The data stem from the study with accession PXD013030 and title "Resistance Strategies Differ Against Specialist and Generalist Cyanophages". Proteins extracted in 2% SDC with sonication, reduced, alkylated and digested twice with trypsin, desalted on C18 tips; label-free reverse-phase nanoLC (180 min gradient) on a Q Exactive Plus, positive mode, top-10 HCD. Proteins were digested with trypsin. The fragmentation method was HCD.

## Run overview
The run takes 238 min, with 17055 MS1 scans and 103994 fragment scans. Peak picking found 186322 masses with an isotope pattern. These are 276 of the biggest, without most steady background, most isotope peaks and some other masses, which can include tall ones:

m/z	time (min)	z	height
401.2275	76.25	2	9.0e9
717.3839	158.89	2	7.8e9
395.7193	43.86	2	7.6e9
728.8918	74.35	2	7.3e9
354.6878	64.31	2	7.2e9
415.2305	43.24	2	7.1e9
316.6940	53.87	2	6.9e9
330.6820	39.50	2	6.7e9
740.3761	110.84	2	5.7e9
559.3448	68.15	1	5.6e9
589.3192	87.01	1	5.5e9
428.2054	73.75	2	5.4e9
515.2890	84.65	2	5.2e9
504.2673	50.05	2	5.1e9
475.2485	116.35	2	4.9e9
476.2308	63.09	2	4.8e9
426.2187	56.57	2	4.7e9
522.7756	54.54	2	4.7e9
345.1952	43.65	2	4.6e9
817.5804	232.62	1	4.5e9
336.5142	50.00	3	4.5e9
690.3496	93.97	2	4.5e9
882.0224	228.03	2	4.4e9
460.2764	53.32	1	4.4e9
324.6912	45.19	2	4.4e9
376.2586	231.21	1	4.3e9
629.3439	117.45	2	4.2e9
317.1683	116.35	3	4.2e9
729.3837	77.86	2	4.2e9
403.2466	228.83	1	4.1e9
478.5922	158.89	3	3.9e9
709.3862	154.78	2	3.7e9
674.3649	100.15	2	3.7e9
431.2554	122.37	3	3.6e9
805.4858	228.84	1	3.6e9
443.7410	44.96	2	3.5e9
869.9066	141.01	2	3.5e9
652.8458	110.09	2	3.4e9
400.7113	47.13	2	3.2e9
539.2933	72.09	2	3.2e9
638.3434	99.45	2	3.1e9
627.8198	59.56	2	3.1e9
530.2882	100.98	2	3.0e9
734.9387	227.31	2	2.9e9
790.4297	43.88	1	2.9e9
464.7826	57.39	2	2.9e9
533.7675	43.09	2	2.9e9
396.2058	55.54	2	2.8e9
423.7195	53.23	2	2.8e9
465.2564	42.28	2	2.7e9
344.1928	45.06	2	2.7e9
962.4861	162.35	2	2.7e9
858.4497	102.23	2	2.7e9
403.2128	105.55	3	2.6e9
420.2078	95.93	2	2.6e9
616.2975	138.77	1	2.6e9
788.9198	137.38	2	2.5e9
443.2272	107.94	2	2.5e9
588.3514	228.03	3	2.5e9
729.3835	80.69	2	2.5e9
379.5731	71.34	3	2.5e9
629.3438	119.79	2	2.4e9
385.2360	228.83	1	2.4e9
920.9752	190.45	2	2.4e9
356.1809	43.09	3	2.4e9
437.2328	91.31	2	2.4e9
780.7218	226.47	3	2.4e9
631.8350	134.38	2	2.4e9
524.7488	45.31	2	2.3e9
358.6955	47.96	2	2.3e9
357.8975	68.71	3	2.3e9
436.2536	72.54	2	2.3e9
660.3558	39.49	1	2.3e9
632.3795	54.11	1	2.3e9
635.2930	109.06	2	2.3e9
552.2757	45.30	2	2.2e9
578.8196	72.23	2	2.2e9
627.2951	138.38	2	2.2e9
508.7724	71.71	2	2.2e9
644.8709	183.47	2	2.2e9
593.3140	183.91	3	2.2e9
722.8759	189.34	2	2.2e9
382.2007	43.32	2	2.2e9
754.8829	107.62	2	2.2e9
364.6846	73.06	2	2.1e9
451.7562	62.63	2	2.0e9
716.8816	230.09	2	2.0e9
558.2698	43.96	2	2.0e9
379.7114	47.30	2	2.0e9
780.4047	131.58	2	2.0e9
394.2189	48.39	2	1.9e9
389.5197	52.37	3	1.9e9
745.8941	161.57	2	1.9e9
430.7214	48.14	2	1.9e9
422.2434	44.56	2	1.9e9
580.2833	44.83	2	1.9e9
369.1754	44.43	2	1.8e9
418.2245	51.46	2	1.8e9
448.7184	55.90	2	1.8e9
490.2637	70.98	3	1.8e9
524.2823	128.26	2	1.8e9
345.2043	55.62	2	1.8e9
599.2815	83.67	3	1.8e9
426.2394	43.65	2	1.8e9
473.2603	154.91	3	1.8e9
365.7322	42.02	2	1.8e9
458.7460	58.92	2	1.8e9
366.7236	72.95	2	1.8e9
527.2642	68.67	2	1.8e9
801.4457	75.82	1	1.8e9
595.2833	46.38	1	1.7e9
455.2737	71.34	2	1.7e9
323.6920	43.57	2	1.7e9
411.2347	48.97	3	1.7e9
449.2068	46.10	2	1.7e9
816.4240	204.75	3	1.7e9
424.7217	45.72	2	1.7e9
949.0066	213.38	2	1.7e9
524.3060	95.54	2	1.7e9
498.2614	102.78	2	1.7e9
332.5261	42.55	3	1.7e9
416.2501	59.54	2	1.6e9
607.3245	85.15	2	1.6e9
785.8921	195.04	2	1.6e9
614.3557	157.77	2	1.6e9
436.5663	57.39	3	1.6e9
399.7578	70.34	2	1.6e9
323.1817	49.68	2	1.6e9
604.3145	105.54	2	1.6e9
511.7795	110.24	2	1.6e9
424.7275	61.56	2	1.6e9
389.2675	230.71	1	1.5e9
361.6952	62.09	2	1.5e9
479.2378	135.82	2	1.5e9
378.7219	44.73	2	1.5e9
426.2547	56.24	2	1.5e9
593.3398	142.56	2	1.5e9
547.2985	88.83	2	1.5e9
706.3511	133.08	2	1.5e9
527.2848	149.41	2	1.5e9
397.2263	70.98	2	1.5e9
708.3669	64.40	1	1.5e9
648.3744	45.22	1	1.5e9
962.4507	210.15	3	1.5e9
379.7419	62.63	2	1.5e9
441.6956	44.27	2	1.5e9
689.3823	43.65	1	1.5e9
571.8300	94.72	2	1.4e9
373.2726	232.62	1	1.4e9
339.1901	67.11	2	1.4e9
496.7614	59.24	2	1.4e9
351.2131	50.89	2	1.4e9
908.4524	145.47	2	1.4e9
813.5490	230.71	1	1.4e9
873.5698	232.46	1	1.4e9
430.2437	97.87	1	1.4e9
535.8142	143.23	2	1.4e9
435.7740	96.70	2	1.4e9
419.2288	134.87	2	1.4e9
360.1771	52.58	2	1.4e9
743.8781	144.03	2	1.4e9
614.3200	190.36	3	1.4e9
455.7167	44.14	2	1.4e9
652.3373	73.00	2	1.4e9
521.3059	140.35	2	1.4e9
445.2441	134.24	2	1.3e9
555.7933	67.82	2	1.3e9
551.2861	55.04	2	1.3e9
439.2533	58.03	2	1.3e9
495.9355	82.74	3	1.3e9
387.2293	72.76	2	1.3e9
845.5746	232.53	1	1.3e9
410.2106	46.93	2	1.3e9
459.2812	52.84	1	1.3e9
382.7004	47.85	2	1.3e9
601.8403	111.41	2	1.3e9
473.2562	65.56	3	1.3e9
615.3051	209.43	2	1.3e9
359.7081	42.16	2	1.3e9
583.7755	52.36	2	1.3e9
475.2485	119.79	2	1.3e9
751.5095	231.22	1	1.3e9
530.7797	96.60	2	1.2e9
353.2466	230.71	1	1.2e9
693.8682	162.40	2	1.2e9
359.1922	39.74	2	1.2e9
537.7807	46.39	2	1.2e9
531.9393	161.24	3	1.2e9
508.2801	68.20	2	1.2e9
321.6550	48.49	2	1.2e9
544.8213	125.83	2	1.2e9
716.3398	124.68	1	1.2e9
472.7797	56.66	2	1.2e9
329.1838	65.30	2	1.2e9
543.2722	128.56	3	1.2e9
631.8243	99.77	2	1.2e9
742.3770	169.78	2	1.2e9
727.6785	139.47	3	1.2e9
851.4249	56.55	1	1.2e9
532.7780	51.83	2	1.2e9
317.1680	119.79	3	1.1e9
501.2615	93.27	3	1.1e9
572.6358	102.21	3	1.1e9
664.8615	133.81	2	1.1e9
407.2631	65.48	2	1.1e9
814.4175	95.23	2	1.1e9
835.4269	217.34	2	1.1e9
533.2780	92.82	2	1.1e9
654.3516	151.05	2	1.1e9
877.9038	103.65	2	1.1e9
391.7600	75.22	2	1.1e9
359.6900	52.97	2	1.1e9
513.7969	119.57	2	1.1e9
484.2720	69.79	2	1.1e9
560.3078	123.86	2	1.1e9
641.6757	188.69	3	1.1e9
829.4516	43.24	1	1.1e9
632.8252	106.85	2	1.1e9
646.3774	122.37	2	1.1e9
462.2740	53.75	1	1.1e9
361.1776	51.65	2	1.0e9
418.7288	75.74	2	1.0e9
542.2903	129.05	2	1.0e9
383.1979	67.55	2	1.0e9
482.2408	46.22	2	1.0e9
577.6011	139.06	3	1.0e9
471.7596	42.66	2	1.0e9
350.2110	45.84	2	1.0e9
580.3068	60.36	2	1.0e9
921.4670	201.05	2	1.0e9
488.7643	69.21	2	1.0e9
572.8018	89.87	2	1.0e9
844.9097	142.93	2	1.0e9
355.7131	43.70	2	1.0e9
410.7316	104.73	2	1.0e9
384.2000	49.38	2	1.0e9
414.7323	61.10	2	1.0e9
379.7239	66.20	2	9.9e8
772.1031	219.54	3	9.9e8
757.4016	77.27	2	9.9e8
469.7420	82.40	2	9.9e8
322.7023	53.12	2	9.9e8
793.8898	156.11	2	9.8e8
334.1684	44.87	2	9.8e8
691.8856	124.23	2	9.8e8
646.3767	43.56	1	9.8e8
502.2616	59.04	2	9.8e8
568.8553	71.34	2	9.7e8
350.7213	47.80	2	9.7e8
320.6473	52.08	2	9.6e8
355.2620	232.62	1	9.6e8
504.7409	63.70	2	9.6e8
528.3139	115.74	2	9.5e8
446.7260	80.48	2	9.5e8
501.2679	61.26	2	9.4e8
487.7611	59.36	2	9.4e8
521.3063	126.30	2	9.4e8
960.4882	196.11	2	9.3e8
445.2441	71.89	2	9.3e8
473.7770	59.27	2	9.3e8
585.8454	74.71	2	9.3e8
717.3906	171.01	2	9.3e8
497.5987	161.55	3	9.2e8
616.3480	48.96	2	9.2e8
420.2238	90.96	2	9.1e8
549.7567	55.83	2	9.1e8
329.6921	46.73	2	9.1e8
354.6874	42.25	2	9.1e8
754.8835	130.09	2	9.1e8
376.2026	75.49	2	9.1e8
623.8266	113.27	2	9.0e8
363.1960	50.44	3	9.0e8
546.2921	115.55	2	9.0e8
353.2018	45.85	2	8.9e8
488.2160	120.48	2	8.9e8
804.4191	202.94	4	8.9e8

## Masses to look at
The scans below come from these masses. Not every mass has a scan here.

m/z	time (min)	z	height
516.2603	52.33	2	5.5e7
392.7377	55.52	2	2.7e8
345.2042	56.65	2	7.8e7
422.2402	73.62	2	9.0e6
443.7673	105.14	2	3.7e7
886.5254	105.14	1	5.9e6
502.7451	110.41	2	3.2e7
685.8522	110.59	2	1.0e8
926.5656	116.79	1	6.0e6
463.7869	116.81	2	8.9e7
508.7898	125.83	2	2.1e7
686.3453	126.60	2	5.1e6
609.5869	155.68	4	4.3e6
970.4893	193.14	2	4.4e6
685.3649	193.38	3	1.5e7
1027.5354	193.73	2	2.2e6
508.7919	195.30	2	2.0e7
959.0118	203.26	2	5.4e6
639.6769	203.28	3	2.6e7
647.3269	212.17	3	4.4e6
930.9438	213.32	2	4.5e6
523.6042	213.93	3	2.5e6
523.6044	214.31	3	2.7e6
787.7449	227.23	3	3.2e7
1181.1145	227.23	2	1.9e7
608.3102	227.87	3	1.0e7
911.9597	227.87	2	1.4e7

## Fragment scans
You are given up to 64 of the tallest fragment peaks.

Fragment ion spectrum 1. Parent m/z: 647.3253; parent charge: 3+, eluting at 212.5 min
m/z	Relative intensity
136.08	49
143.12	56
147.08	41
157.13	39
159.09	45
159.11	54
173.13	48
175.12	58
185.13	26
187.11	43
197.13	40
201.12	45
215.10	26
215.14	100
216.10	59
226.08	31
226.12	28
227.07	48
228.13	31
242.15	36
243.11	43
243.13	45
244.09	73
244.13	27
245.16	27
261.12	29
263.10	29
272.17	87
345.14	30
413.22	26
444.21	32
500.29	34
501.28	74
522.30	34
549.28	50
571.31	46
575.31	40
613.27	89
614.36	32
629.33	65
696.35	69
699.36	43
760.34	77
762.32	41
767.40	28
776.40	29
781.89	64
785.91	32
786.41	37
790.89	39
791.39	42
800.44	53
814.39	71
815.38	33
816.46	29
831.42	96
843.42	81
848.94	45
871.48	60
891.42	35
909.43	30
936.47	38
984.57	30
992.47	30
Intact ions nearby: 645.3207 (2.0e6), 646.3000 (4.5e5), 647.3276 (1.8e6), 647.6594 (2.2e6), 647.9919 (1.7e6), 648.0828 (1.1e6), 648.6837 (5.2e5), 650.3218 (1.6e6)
Leading candidate: EIKFEFDTVDKLDVQN, fairly confident
Fragment ions:
- a2, 215.14
- y7, 831.42
- y2-NH3, 244.09
- y7-NH3, 814.39
- b5-H2O, 629.33
- b13-H2O 2+, 781.89
- b2, 243.13
- y6-NH3, 699.36
- y2-H2O, 243.11
- b13 2+ isotope, 791.39
- b13 2+, 790.89
- b7-H2O, 891.42
- b4-H2O, 500.29
- b8-H2O, 992.47
- b7, 909.43
- y2, 261.12
- b6-H2O, 776.40

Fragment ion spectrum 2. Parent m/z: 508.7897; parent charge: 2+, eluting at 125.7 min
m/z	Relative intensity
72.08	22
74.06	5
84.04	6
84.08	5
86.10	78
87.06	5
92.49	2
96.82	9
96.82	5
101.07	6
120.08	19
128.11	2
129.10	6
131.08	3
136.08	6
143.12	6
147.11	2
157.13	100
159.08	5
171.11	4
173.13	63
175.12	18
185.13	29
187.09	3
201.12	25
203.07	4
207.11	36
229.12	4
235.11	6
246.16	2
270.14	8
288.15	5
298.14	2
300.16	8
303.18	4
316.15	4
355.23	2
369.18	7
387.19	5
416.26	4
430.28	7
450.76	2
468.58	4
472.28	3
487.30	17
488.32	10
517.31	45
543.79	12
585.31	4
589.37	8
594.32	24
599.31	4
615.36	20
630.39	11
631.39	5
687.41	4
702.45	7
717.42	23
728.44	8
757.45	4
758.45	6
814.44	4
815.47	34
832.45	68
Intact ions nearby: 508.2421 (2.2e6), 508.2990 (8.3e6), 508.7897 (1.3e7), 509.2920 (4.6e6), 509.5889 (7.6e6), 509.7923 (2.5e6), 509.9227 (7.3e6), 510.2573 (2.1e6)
Leading candidate: AIDSLSALAR, confident
Fragment ions:
- a2, 157.13
- L/I immonium, 86.10
- y8, 832.45
- int. SL-CO, 173.13
- y5, 517.31
- b2, 185.13
- int. SL, 201.12
- y7, 717.42
- y1, 175.12
- y6, 630.39
- b3, 300.16
- int. SLS-H2O, 270.14
- b4-H2O, 369.18
- y4, 430.28
- int. SA, 159.08
- b4, 387.19
- int. SLS, 288.15
- int. IDS, 316.15
- y8-H2O, 814.44
- int. ID, 229.12
- int. DS, 203.07
- int. SA-CO, 131.08
- y2, 246.16
- int. IDS-H2O, 298.14

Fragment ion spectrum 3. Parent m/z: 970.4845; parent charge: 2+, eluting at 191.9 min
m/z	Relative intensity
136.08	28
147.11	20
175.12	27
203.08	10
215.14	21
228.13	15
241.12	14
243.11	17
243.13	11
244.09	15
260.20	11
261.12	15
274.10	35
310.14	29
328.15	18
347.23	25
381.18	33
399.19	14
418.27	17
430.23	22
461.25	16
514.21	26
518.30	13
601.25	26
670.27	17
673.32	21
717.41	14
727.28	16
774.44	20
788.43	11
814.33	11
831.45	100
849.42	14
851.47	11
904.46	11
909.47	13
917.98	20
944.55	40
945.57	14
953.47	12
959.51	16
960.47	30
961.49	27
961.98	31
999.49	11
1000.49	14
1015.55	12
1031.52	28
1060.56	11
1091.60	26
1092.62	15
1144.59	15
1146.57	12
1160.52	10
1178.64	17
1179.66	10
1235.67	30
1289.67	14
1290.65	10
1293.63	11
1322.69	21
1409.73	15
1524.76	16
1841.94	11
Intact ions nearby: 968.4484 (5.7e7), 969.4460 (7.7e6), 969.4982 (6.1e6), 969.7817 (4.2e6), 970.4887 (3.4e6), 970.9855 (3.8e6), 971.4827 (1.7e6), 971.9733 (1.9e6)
Leading candidate: EIKFEFDTVDKLDVQN, fairly confident
Fragment ions:
- parent-NH3 2+, 961.98
- a2, 215.14
- y2-H2O, 243.11
- y2-NH3, 244.09
- y2, 261.12
- y14 2+, 849.42
- b4, 518.30
- y10, 1146.57
- b2, 243.13
- b15 2+, 904.46
- y11, 1293.63

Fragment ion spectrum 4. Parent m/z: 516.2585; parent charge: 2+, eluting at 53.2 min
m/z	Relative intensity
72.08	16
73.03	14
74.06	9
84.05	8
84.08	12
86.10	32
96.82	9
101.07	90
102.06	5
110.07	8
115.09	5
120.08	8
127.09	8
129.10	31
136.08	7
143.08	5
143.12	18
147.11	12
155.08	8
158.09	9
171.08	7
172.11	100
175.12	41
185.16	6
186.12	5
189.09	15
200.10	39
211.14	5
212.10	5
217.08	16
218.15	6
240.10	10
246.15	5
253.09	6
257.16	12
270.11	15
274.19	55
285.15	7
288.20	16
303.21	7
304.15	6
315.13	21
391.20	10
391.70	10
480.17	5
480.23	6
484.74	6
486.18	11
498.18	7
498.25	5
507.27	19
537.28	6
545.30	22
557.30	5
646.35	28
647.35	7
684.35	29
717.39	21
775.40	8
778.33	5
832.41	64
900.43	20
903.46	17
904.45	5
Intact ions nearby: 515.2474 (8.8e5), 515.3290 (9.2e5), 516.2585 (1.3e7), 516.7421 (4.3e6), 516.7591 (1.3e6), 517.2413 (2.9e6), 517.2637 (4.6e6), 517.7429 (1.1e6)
Leading candidate: [Carbamidomethyl]-AADATGVDVR, leaning
Fragment ions:
- a2, 172.11
- a1, 101.07
- y8, 832.41
- y2, 274.19
- y1, 175.12
- b2, 200.10
- y6, 646.35
- y5, 545.30
- y7, 717.39
- b3, 315.13
- y9, 903.46
- V immonium, 72.08
- y2-NH3, 257.16
- T immonium, 74.06
- y1-NH3, 158.09

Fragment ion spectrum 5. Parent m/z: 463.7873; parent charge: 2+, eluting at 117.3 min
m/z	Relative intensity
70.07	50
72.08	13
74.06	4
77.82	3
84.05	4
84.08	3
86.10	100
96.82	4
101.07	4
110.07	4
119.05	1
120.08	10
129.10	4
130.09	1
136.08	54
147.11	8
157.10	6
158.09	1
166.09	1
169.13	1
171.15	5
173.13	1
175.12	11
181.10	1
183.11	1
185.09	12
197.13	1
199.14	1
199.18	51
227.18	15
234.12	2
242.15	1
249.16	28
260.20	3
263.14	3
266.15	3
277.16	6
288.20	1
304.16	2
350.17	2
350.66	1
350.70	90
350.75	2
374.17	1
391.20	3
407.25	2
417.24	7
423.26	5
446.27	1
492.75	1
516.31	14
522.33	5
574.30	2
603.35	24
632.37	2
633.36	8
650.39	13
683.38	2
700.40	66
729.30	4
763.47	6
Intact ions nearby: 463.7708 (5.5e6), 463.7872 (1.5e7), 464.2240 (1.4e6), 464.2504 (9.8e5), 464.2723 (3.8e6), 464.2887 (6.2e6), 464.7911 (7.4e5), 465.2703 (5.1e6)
Leading candidate: ILPSVLER, confident
Fragment ions:
- L/I immonium, 86.10
- y6 2+, 350.70
- y6, 700.40
- a2, 199.18
- P immonium, 70.07
- y5, 603.35
- b2, 227.18
- y4, 516.31
- V immonium, 72.08
- int. PS, 185.09
- y1, 175.12
- y3, 417.24
- int. PS-CO, 157.10
- E-H2O immonium, 84.05
- y2, 304.16
- y7 2+, 407.25
- y1-NH3, 158.09
Likely co-fragmented peptide: YLQVYLK, charge 2, m/z 463.77; its peaks: y1 147.11, y2 260.20, b2 277.16, y3 423.26, y4 522.33, y5 650.39, y6 763.47

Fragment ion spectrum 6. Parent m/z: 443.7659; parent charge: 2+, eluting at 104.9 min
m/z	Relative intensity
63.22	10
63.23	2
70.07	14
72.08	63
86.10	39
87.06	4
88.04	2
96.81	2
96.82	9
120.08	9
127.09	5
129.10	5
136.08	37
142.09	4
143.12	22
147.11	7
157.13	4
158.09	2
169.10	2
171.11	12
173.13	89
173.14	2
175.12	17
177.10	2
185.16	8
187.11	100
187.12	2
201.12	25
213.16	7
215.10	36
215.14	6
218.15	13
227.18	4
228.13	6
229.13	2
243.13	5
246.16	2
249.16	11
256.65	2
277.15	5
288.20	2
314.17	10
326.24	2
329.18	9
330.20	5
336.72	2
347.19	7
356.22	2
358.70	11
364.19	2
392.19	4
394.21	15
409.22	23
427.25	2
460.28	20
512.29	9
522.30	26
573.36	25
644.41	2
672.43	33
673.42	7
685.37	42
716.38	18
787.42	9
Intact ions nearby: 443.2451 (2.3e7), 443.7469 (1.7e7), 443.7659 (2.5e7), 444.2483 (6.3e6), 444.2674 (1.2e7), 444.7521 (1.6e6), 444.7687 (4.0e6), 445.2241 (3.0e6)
Leading candidate: DVVLLEAK, confident
Fragment ions:
- a2, 187.11
- V immonium, 72.08
- L/I immonium, 86.10
- b2, 215.10
- y6, 672.43
- y2-NH3, 201.12
- y5, 573.36
- y4, 460.28
- y2, 218.15
- b3, 314.17
- y3-H2O, 329.18
- int. VL-CO, 185.16
- y1, 147.11
- int. VL, 213.16
- y3, 347.19
- int. LE-CO, 215.14
- y1-H2O, 129.10
- int. LE, 243.13
- int. LL, 227.18
- int. LLE, 356.22
- int. VLL, 326.24
- a1, 88.04
- b4, 427.25
- y6 2+, 336.72

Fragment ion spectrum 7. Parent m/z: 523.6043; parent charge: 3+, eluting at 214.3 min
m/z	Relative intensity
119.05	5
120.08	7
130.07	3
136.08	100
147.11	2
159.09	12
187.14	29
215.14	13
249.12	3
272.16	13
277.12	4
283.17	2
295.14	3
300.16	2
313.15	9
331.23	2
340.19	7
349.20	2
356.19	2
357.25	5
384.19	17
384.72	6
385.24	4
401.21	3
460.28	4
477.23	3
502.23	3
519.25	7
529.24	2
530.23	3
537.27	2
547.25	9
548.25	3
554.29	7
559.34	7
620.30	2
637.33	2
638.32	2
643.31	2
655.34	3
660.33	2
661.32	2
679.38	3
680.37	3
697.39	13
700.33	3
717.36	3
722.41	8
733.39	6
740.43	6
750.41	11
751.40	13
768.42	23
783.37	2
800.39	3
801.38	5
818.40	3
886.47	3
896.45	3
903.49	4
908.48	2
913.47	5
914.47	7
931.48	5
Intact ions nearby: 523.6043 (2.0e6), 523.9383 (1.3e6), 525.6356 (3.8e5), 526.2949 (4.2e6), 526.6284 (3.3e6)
Leading candidate: FELSPSWYVEALK, fairly confident
Fragment ions:
- Y immonium, 136.08
- W immonium, 159.09
- y6, 722.41
- y5, 559.34
- F immonium, 120.08
- b2, 277.12
- y4, 460.28
- a2, 249.12
- b4, 477.23
- b6-H2O, 643.31
- y3, 331.23
- b6, 661.32
- y1, 147.11
- y7, 908.48
- int. VEA, 300.16

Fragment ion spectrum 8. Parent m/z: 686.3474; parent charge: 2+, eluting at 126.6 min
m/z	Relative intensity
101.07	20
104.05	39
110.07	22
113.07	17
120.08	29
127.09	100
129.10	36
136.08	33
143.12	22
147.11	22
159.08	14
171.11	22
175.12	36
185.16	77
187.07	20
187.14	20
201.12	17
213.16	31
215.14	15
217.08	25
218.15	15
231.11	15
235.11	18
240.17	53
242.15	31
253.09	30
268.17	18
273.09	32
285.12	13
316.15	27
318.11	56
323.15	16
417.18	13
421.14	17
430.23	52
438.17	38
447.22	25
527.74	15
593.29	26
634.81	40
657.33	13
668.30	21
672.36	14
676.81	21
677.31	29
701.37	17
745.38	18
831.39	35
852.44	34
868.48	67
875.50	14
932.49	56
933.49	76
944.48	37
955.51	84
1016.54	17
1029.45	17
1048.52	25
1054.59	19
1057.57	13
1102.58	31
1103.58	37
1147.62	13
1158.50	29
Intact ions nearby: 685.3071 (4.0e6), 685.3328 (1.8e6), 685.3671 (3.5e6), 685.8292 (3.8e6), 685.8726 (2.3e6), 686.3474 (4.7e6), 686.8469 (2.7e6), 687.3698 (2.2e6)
Leading candidate: N[Deamidated]AMVSPVLEPDAK, confident
Fragment ions:
- y9, 955.51
- y8, 868.48
- b3, 318.11
- y4, 430.23
- M immonium, 104.05
- y1-H2O, 129.10
- y3-NH3, 316.15
- y1, 147.11
- b2, 187.07
- y2-NH3, 201.12
- y2, 218.15
- a2, 159.08
- y6, 672.36
- b4, 417.18

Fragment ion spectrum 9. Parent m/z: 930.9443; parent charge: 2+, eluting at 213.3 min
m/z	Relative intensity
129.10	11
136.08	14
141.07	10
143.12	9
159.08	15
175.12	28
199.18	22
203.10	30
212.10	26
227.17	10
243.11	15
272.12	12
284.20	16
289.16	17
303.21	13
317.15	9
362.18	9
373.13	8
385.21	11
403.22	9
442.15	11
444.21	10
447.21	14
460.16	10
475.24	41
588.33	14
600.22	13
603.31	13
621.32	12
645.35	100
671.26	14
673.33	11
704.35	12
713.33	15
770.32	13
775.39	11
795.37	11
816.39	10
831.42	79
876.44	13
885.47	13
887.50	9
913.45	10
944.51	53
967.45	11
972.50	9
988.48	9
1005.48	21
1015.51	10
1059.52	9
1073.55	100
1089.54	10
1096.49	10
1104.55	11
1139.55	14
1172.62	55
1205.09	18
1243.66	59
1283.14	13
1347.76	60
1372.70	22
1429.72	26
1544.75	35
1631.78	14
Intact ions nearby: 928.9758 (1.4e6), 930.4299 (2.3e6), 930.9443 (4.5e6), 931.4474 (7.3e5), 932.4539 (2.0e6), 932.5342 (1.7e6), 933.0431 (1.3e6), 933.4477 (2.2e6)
Leading candidate: GTASN[Deamidated]GEAVELWGLWNR, confident
Fragment ions:
- y5, 645.35
- y8, 1073.55
- y6, 831.42
- y10, 1243.66
- y9, 1172.62
- y7, 944.51
- y3, 475.24
- y13, 1544.75
- y1, 175.12
- b3-H2O, 212.10
- y12, 1429.72
- y11, 1372.70
- y2, 289.16
- b2, 159.08
- y4, 588.33
- y14, 1631.78
- b8-H2O, 671.26
- b7-H2O, 600.22
- b9-H2O, 770.32
- y14 2+, 816.39
- b2-H2O, 141.07
- b4, 317.15
- int. N[Deamidated]GEA, 373.13

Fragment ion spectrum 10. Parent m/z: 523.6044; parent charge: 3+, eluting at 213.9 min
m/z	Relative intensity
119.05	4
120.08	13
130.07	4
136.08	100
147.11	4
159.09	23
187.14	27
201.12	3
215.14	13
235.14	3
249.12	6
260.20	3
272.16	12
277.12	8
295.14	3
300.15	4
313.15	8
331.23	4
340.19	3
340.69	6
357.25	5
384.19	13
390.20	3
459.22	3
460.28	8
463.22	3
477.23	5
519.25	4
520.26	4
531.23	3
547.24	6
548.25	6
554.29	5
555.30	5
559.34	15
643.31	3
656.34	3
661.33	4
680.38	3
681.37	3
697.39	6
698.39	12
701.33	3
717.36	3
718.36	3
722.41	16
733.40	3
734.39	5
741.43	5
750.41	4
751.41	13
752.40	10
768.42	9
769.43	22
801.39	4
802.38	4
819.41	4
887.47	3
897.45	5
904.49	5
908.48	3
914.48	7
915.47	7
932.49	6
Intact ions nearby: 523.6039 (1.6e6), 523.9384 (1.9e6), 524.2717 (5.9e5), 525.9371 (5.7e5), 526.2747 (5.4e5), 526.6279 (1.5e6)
Same precursor as scan 7 and at about the same time. The peaks in common include scan 7's b2, b4, y1, y3, y4, y5, y6 and y7.
Leading candidate: FELSPSWYVEALK, confident
Fragment ions:
- Y immonium, 136.08
- W immonium, 159.09
- y6, 722.41
- y5, 559.34
- F immonium, 120.08
- y4, 460.28
- b2, 277.12
- a2, 249.12
- b4, 477.23
- int. VEA, 300.15
- y1, 147.11
- y3, 331.23
- y7, 908.48
- b4-H2O, 459.22
- int. LS, 201.12
- y2, 260.20
- b6-H2O, 643.31
- b3, 390.20
- int. YVEA, 463.22

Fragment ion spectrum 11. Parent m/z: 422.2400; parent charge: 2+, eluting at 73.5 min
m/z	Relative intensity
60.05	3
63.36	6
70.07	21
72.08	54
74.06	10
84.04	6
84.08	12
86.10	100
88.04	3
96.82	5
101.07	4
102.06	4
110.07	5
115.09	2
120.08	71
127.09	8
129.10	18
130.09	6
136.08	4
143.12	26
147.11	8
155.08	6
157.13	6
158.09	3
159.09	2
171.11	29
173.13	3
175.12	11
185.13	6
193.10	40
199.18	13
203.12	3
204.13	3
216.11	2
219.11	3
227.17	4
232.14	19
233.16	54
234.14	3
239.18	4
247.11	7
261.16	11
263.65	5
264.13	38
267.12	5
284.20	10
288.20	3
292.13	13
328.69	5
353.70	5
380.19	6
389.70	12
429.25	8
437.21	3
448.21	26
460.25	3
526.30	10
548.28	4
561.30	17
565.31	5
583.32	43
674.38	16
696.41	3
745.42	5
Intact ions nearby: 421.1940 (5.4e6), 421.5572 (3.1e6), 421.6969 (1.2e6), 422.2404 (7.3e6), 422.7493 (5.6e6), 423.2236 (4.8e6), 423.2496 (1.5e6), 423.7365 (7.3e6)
Leading candidate: FLGPPGAGK, fairly confident
Fragment ions:
- L/I immonium, 86.10
- F immonium, 120.08
- a2, 233.16
- y7, 583.32
- int. LG, 171.11
- int. LG-CO, 143.12
- P immonium, 70.07
- y1-H2O, 129.10
- K-NH3 immonium, 84.08
- b2, 261.16
- y6, 526.30
- int. GP-CO, 127.09
- y5, 429.25
- y1, 147.11
- int. GP, 155.08
- int. PPGAG, 380.19
- y1-NH3, 130.09
- y6 2+, 263.65
- y2, 204.13
- y8, 696.41

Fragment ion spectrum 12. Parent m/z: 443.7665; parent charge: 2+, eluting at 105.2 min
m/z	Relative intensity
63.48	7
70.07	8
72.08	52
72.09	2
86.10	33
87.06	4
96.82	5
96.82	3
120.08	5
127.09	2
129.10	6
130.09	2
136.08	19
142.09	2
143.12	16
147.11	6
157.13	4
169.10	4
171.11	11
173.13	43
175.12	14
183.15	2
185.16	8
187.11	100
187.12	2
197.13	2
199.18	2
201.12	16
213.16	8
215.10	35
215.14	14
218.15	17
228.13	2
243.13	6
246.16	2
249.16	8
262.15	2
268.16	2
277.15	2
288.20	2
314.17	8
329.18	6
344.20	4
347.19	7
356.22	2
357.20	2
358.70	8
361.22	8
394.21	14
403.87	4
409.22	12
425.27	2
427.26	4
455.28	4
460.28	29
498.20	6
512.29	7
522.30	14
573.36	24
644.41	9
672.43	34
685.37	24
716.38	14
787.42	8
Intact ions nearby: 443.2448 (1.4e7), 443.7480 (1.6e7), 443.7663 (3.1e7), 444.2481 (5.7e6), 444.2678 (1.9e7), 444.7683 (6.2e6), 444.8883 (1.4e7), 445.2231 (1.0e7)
The same precursor as scan 6 and at about the same time. The peaks in common include scan 6's b3, b4, y1, y2, y3, y4, y5 and y6.
Leading candidate: DVVLLEAK, confident
Fragment ions:
- a2, 187.11
- V immonium, 72.08
- b2, 215.10
- y6, 672.43
- L/I immonium, 86.10
- y4, 460.28
- y5, 573.36
- y2, 218.15
- y2-NH3, 201.12
- int. LE-CO, 215.14
- int. VL-CO, 185.16
- int. VL, 213.16
- b3, 314.17
- y3, 347.19
- y3-H2O, 329.18
- y1-H2O, 129.10
- y1, 147.11
- int. LE, 243.13
- b4, 427.26
- int. VLLE, 455.28
- int. LLE, 356.22
- y1-NH3, 130.09

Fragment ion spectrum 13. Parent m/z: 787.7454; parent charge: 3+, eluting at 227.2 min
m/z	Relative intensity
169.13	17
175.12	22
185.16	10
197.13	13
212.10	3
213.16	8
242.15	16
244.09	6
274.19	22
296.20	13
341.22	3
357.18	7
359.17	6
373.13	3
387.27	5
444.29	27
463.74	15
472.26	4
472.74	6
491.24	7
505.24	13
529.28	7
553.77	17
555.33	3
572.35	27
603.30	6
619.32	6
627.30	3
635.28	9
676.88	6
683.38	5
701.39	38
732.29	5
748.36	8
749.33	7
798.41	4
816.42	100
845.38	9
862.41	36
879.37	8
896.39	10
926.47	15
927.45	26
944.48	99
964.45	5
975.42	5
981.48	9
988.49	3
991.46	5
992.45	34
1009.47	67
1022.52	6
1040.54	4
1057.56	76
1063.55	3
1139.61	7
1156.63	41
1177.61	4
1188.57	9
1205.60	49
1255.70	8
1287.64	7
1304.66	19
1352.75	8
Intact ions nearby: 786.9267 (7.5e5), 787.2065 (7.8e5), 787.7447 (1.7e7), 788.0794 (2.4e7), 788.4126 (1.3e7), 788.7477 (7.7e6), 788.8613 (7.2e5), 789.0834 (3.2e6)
Leading candidate: LPNFFENFPVVLQDEQGIVR, confident
Fragment ions:
- y7, 816.42
- y8, 944.48
- y9, 1057.56
- b8, 1009.47
- b10, 1205.60
- y10, 1156.63
- y6, 701.39
- b7, 862.41
- b8-NH3, 992.45
- y5, 572.35
- y4, 444.29
- y8-NH3, 927.45
- y1, 175.12
- y2, 274.19
- b11, 1304.66
- int. PV-CO, 169.13
- int. LQ, 242.15
- y8-H2O 2+, 463.74
- y8-H2O, 926.47
- int. PV, 197.13
- int. PVV, 296.20
- int. VL-CO, 185.16
- int. PNFFE, 635.28
- a8, 981.48
- b7-NH3, 845.38
- b10-NH3, 1188.57
- int. VL, 213.16
- b6, 748.36
- y12, 1352.75
- y11, 1255.70
- b11-NH3, 1287.64
- y9 2+, 529.28
- y10-NH3, 1139.61
- int. LQD, 357.18
- int. EN, 244.09
- y12 2+, 676.88
- b5, 619.32
- y8 2+, 472.74
- int. PNF, 359.17
- b8-H2O, 991.46
- y3, 387.27
- y6-H2O, 683.38
- b4, 472.26
- y7-H2O, 798.41
- y9-NH3, 1040.54
- int. VLQ, 341.22
- int. PN, 212.10
- int. QDE, 373.13

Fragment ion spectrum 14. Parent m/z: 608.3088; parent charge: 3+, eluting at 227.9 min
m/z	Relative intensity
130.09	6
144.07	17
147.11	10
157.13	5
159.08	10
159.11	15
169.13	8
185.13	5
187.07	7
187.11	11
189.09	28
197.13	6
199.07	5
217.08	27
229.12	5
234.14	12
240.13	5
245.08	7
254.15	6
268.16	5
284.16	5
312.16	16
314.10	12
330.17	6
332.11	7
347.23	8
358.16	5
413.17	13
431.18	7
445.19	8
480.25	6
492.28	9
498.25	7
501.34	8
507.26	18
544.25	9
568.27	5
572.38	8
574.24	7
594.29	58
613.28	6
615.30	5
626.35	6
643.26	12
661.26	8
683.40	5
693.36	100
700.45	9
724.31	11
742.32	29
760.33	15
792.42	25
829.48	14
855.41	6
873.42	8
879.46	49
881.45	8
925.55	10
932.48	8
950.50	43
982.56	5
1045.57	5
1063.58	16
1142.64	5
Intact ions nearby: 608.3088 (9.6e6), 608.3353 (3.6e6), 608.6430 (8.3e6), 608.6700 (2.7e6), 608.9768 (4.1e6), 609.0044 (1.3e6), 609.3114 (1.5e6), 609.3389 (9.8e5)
Leading candidate: DTIDESVIASVVSC[Carbamidomethyl]LSK, confident
Fragment ions:
- y6, 693.36
- y5, 594.29
- y8, 879.46
- y9, 950.50
- b7-H2O, 742.32
- a2, 189.09
- b2, 217.08
- y7, 792.42
- y4, 507.26
- b3-H2O, 312.16
- y10, 1063.58
- b7, 760.33
- int. SV-CO, 159.11
- y2, 234.14
- int. DES-H2O, 314.10
- b6-H2O, 643.26
- int. SV, 187.11
- int. AS, 159.08
- y1, 147.11
- b4, 445.19
- y3, 347.23
- y9-H2O, 932.48
- b8, 873.42
- b6, 661.26
- int. DE, 245.08
- int. DES, 332.11
- int. DESV, 431.18
- b5, 574.24
- y1-NH3, 130.09
- b8-H2O, 855.41
- b3, 330.17
- b2-H2O, 199.07
- int. ID, 229.12
- int. IA, 185.13
- y10-H2O, 1045.57
- int. IDE, 358.16
- int. IA-CO, 157.13
Likely co-fragmented peptide: DANPGIIEALEQAGALLK, charge 3, m/z 608.34; its peaks: b2 187.07, y5 501.34, b6 568.27, y6 572.38, y8 829.48, y11 1142.64

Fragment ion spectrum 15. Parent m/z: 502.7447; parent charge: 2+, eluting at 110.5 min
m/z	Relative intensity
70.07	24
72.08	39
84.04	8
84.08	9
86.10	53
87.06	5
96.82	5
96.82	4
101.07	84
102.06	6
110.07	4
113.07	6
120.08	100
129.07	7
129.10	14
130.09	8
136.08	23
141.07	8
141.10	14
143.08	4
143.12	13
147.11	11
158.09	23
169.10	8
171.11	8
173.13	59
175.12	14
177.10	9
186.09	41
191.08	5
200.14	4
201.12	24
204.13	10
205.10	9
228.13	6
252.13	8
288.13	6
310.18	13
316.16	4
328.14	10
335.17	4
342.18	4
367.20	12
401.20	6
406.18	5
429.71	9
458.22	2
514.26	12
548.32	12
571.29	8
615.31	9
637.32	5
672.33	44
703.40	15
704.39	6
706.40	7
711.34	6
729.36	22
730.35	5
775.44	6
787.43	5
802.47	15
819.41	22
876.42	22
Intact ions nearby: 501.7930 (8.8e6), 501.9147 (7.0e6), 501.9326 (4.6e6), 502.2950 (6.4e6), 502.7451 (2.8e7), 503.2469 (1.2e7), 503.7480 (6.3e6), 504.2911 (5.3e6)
Leading candidate: [Carbamidomethyl]-AGFGTGFYK, leaning
Fragment ions:
- F immonium, 120.08
- a1, 101.07
- y6, 672.33
- b2, 186.09
- Y immonium, 136.08
- a2, 158.09
- y8, 876.42
- y7, 819.41
- y1-H2O, 129.10
- y2, 310.18
- y4, 514.26
- y1, 147.11
- K-NH3 immonium, 84.08
- y8-H2O 2+, 429.71
- int. GF-CO, 177.10
- y5, 615.31
- int. GF, 205.10
- y1-NH3, 130.09
- b1, 129.07
- y7-H2O 2+, 401.20

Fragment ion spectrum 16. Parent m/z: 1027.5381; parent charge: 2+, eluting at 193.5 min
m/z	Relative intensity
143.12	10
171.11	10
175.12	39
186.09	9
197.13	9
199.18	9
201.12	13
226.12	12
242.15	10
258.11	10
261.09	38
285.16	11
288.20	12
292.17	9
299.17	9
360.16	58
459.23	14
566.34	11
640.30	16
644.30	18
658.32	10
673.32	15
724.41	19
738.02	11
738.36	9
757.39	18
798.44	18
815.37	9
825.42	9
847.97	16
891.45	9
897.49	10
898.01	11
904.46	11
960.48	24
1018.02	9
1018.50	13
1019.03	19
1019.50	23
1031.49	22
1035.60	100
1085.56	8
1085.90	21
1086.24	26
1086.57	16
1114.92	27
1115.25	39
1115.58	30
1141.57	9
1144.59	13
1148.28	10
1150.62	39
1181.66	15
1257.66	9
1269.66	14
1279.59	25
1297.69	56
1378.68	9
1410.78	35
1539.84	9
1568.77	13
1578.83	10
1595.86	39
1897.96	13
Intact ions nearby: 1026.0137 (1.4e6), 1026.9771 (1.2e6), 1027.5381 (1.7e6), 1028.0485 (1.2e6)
Leading candidate: MEVVGQLFDPTLHEAVLR, confident
Fragment ions:
- y9, 1035.60
- b3, 360.16
- y11, 1297.69
- y14, 1595.86
- y10, 1150.62
- y1, 175.12
- b2, 261.09
- y12, 1410.78
- b9, 1019.50
- parent-NH3 2+, 1019.03
- y6, 724.41
- b6, 644.30
- y14 2+, 798.44
- b7, 757.39
- y15 2+, 847.97
- b4, 459.23
- y2, 288.20
- int. VGQ, 285.16
- b8, 904.46
- int. AV, 171.11
- int. AV-CO, 143.12
- y14-NH3, 1578.83
- int. QL, 242.15
- y16 2+, 897.49
- int. GQL, 299.17
- int. GQ, 186.09

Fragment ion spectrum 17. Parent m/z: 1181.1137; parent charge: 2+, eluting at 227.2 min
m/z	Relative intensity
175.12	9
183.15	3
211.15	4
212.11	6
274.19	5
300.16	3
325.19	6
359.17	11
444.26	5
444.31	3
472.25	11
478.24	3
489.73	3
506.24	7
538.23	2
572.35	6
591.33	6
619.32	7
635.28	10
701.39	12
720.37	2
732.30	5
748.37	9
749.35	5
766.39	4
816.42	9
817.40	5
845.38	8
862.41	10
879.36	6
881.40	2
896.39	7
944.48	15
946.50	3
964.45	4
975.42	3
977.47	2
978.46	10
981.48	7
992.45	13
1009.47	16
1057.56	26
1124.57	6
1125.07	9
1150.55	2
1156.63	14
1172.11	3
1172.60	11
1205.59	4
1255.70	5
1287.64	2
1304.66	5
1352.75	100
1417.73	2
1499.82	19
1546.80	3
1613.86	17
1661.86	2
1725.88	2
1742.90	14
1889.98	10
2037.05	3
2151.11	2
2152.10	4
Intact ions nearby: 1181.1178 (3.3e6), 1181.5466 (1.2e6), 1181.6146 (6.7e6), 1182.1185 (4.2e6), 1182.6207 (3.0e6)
The same neutral mass as scan 13, at another charge and at about the same time. The peaks in common include scan 13's y5, y6, y7, y8, y9, y10, y11 and y12.
Leading candidate: LPNFFENFPVVLQDEQGIVR, confident
Fragment ions:
- y12, 1352.75
- y9, 1057.56
- y13, 1499.82
- y14, 1613.86
- b8, 1009.47
- y8, 944.48
- y15, 1742.90
- y10, 1156.63
- b8-NH3, 992.45
- y6, 701.39
- int. PNF, 359.17
- parent-NH3 2+, 1172.60
- b4, 472.25
- int. PNFFE, 635.28
- y16, 1889.98
- b7, 862.41
- b6, 748.37
- y7, 816.42
- y19 2+ isotope, 1125.07
- b7-NH3, 845.38
- int. PNFF, 506.24
- a8, 981.48
- b5, 619.32
- b3, 325.19
- y5, 572.35
- a5, 591.33
- y19 2+, 1124.57
- b11, 1304.66
- y11, 1255.70
- y2, 274.19
- b10, 1205.59
- y17, 2037.05
- parent-H2O 2+, 1172.11
- a6, 720.37
- int. NFFE, 538.23
- y15-NH3, 1725.88
- b11-NH3, 1287.64

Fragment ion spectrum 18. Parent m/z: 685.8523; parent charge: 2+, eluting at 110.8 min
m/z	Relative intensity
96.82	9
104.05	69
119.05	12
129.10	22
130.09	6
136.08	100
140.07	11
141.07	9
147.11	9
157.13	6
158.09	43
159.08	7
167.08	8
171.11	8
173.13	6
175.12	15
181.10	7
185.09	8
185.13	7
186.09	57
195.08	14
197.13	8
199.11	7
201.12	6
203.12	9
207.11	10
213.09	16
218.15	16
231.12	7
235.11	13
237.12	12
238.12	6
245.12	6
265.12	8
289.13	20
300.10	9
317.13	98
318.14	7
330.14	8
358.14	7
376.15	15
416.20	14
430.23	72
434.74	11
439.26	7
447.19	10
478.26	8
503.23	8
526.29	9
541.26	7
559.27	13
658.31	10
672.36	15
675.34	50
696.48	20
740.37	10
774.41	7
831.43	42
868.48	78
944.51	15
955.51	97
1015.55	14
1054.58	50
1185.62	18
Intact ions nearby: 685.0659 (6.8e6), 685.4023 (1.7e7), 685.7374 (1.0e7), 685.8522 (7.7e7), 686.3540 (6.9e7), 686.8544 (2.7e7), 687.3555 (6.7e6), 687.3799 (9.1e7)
Relative to scan 8, the neutral mass is about 0.99 Da lighter. The peaks in common include scan 8's y1, y2, y4, y6, y8 and y9. Shifted by that mass: that scan's b2 to 186.09, b3 to 317.13, b4 to 416.20.
Leading candidate: NAMVSPVLEPDAK, confident
Fragment ions:
- b3, 317.13
- y9, 955.51
- y8, 868.48
- y4, 430.23
- M immonium, 104.05
- b2, 186.09
- y10, 1054.58
- a2, 158.09
- y1-H2O, 129.10
- a3, 289.13
- y11, 1185.62
- int. PD, 213.09
- y2, 218.15
- y6, 672.36
- b4, 416.20
- y5, 559.27
- y8 2+, 434.74
- y1, 147.11
- b3-NH3, 300.10
- int. MV-CO, 203.12
- b5, 503.23
- int. SP-H2O, 167.08
- int. SP, 185.09
- int. PV, 197.13
- y9 2+, 478.26
- int. MV, 231.12
- y5-H2O, 541.26
- int. PVLE, 439.26
- y2-NH3, 201.12
- y1-NH3, 130.09

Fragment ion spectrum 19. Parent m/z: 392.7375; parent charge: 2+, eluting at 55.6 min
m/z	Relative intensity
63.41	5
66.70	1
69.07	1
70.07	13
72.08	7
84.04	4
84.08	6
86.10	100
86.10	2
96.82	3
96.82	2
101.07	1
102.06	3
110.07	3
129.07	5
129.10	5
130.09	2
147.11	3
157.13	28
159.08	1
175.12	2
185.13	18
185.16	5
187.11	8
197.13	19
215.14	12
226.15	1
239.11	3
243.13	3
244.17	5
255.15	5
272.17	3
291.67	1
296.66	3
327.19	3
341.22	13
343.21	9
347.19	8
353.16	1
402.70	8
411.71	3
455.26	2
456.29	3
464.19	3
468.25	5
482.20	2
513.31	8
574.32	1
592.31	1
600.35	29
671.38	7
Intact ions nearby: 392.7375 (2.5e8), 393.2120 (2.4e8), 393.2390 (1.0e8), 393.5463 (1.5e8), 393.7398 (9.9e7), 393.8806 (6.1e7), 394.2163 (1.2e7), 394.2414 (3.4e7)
Leading candidate: LASGIAPR, confident
Fragment ions:
- L/I immonium, 86.10
- y6, 600.35
- a2, 157.13
- b2, 185.13
- P immonium, 70.07
- y3, 343.21
- y5, 513.31
- y7, 671.38
- y2-NH3, 255.15
- a3, 244.17
- y7-H2O 2+, 327.19
- y2, 272.17
- y4, 456.29
- y1, 175.12
- y6-H2O 2+, 291.67
- int. AS, 159.08

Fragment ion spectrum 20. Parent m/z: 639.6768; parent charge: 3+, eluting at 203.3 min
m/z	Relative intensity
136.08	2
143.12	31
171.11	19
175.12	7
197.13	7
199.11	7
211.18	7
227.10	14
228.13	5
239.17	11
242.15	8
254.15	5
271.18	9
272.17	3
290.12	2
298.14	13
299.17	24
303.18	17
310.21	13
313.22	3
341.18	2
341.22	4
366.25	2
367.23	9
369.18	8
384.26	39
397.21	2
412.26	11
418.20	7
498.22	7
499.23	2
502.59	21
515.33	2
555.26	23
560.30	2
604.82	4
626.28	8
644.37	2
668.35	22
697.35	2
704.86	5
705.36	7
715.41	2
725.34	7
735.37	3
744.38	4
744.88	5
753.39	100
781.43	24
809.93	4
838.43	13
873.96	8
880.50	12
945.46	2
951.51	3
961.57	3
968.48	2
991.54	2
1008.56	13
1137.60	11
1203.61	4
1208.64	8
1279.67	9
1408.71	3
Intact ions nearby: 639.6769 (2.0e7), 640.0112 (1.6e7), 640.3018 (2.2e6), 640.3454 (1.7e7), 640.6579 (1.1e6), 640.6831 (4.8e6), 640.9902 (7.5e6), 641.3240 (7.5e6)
Leading candidate: GLAGLPEAAEQVLIHDGAR, confident
Fragment ions:
- y14 2+, 753.39
- a5, 384.26
- a2, 143.12
- y7, 781.43
- b4, 299.17
- y5, 555.26
- y6, 668.35
- b2, 171.11
- y3, 303.18
- int. PE, 227.10
- y9, 1008.56
- y16 2+, 838.43
- int. PEA, 298.14
- y8, 880.50
- y10, 1137.60
- b5, 412.26
- y12, 1279.67
- a4, 271.18
- y17 2+, 873.96
- b3, 242.15
- y11, 1208.64
- int. PEAA, 369.18
- int. PEAAEQ, 626.28
- y4, 418.20
- int. PEAAE, 498.22
- int. PE-CO, 199.11
- y13 2+ isotope, 705.36
- y1, 175.12
- y14-NH3 2+, 744.88
- y13 2+, 704.86
- int. QV, 228.13
- y15 2+, 809.93
- y11 2+, 604.82
- y14-H2O 2+, 744.38
- int. QVL, 341.22
- y13, 1408.71
- int. GLPE, 397.21
- y10-H2O 2+, 560.30

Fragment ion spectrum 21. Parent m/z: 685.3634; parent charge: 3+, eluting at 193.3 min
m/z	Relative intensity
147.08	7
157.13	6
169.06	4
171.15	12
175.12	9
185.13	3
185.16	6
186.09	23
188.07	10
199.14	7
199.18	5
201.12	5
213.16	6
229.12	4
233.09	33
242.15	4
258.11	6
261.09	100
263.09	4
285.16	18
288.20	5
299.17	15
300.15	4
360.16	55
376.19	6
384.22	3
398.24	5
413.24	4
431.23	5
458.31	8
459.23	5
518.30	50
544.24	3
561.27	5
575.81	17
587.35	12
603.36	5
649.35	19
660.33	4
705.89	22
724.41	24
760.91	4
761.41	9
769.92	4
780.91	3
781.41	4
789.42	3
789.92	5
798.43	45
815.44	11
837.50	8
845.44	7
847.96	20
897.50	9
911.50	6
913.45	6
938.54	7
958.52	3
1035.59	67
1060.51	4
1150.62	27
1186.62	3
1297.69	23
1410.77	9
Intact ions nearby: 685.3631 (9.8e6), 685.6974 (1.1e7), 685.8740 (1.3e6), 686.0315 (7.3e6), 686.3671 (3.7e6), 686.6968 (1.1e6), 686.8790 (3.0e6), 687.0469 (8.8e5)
Same neutral mass as scan 16, in a different charge state and at about the same time. Recurring here: that scan's y6, y9, y10, y11, y12, y14 2+, y15 2+ and y16 2+.
Leading candidate: MEVVGQLFDPTLHEAVLR, confident
Fragment ions:
- b2, 261.09
- y9, 1035.59
- b3, 360.16
- y9 2+, 518.30
- y14 2+, 798.43
- a2, 233.09
- y10, 1150.62
- y6, 724.41
- y11, 1297.69
- int. GQ, 186.09
- y12 2+, 705.89
- y15 2+, 847.96
- y11 2+, 649.35
- int. VGQ, 285.16
- y10 2+, 575.81
- int. GQL, 299.17
- y5, 587.35
- int. VV-CO, 171.15
- y1, 175.12
- y16 2+, 897.50
- y12, 1410.77
- y13-NH3 2+, 761.41
- y4, 458.31
- y7, 837.50
- int. VV, 199.14
- y8, 938.54
- int. LFD, 376.19
- int. VL, 213.16
- int. VL-CO, 185.16
- int. VGQL, 398.24
- y2, 288.20
- int. EV-CO, 201.12
- y14-NH3 2+, 789.92
- b4, 459.23
- a4, 431.23
- int. EV, 229.12
- int. QL, 242.15
- y13 2+, 769.92
- int. EAVL, 413.24
- y13-H2O 2+, 760.91
- int. VVGQ, 384.22
- y14-H2O 2+, 789.42

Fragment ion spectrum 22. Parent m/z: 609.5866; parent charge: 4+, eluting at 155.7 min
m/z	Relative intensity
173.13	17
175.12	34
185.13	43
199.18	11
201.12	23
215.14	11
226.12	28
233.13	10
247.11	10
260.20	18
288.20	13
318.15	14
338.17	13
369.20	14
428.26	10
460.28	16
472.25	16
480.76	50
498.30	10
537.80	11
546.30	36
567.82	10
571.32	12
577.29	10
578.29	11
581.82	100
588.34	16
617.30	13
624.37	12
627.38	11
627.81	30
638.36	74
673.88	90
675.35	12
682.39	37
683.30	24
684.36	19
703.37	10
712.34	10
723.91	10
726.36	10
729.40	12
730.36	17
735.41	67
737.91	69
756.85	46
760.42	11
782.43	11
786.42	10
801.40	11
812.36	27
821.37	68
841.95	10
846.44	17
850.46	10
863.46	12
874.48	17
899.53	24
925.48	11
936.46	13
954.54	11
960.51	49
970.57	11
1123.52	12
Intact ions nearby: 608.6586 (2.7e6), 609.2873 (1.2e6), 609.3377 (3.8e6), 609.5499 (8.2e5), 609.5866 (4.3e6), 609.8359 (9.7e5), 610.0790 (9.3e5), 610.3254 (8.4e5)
Leading candidate: RVLEQQLSHALAQPQFQAELK via the M+1 peak, confident
Fragment ions:
- b10 2+, 581.82
- b12 2+, 673.88
- b11 2+, 638.36
- b13 2+, 737.91
- y6, 735.41
- y8 2+, 480.76
- y8, 960.51
- int. AL, 185.13
- b9 2+, 546.30
- int. QP, 226.12
- int. LS, 201.12
- y2, 260.20
- y7-NH3, 846.44
- int. LS-CO, 173.13
- y8-NH3 2+, 472.25
- y5, 588.34
- y4, 460.28
- b6-NH3 2+, 369.20
- b13-NH3 2+, 729.40
- y7, 863.46
- y5-NH3, 571.32
- b9-NH3 2+, 537.80
- b8, 954.54
- b4, 498.30
- b15-NH3 2+, 841.95
- b15 2+, 850.46

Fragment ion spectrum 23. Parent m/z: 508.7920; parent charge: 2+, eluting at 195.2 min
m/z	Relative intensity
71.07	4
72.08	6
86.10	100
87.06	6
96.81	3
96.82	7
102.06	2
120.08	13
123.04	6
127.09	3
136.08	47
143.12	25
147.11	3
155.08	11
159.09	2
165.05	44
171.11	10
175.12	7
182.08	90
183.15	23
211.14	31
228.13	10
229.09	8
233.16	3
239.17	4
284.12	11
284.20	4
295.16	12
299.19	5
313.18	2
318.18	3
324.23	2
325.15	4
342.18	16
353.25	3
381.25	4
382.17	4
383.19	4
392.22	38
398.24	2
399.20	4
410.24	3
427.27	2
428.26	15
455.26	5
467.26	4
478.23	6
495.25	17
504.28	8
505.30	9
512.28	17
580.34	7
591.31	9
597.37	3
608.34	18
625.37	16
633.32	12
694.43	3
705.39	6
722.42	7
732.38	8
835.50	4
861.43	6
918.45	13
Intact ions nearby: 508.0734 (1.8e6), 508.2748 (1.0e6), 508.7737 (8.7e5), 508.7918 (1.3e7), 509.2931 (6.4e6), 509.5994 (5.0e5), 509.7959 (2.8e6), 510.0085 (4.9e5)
Leading candidate: GLINNLPLY, confident
Fragment ions:
- L/I immonium, 86.10
- y1, 182.08
- Y immonium, 136.08
- y3, 392.22
- int. LP, 211.14
- a2, 143.12
- int. LP-CO, 183.15
- b6-NH3, 608.34
- b5, 512.28
- b5-NH3, 495.25
- b6, 625.37
- int. INN, 342.18
- y2, 295.16
- int. IN, 228.13
- b2, 171.11
- y4, 505.30
- int. NN, 229.09
- b7, 722.42
- N immonium, 87.06
- b7-NH3, 705.39
- int. LINN, 455.26
- b3, 284.20
- b8, 835.50
- a7, 694.43
- a6, 597.37
- b4, 398.24
- int. LPL, 324.23

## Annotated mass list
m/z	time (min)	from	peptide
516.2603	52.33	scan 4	[Carbamidomethyl]-AADATGVDVR (uncertain)
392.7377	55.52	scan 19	LASGIAPR
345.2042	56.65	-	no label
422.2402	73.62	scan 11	FLGPPGAGK
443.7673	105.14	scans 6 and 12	DVVLLEAK
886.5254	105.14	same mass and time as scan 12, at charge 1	DVVLLEAK
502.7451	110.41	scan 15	[Carbamidomethyl]-AGFGTGFYK (uncertain)
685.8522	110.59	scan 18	NAMVSPVLEPDAK
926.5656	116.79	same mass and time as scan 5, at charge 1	ILPSVLER
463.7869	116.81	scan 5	ILPSVLER
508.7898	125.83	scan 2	AIDSLSALAR
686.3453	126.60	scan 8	N[Deamidated]AMVSPVLEPDAK
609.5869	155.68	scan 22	RVLEQQLSHALAQPQFQAELK via the M+1 peak
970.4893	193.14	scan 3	EIKFEFDTVDKLDVQN
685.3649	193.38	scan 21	MEVVGQLFDPTLHEAVLR
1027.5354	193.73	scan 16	MEVVGQLFDPTLHEAVLR
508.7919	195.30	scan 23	GLINNLPLY
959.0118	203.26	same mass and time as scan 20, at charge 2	GLAGLPEAAEQVLIHDGAR
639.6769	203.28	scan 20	GLAGLPEAAEQVLIHDGAR
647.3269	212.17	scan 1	EIKFEFDTVDKLDVQN
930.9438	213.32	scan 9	GTASN[Deamidated]GEAVELWGLWNR
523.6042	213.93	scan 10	FELSPSWYVEALK
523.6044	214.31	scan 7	FELSPSWYVEALK
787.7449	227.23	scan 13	LPNFFENFPVVLQDEQGIVR
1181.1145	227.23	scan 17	LPNFFENFPVVLQDEQGIVR
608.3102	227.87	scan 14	DTIDESVIASVVSC[Carbamidomethyl]LSK
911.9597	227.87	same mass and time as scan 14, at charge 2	DTIDESVIASVVSC[Carbamidomethyl]LSK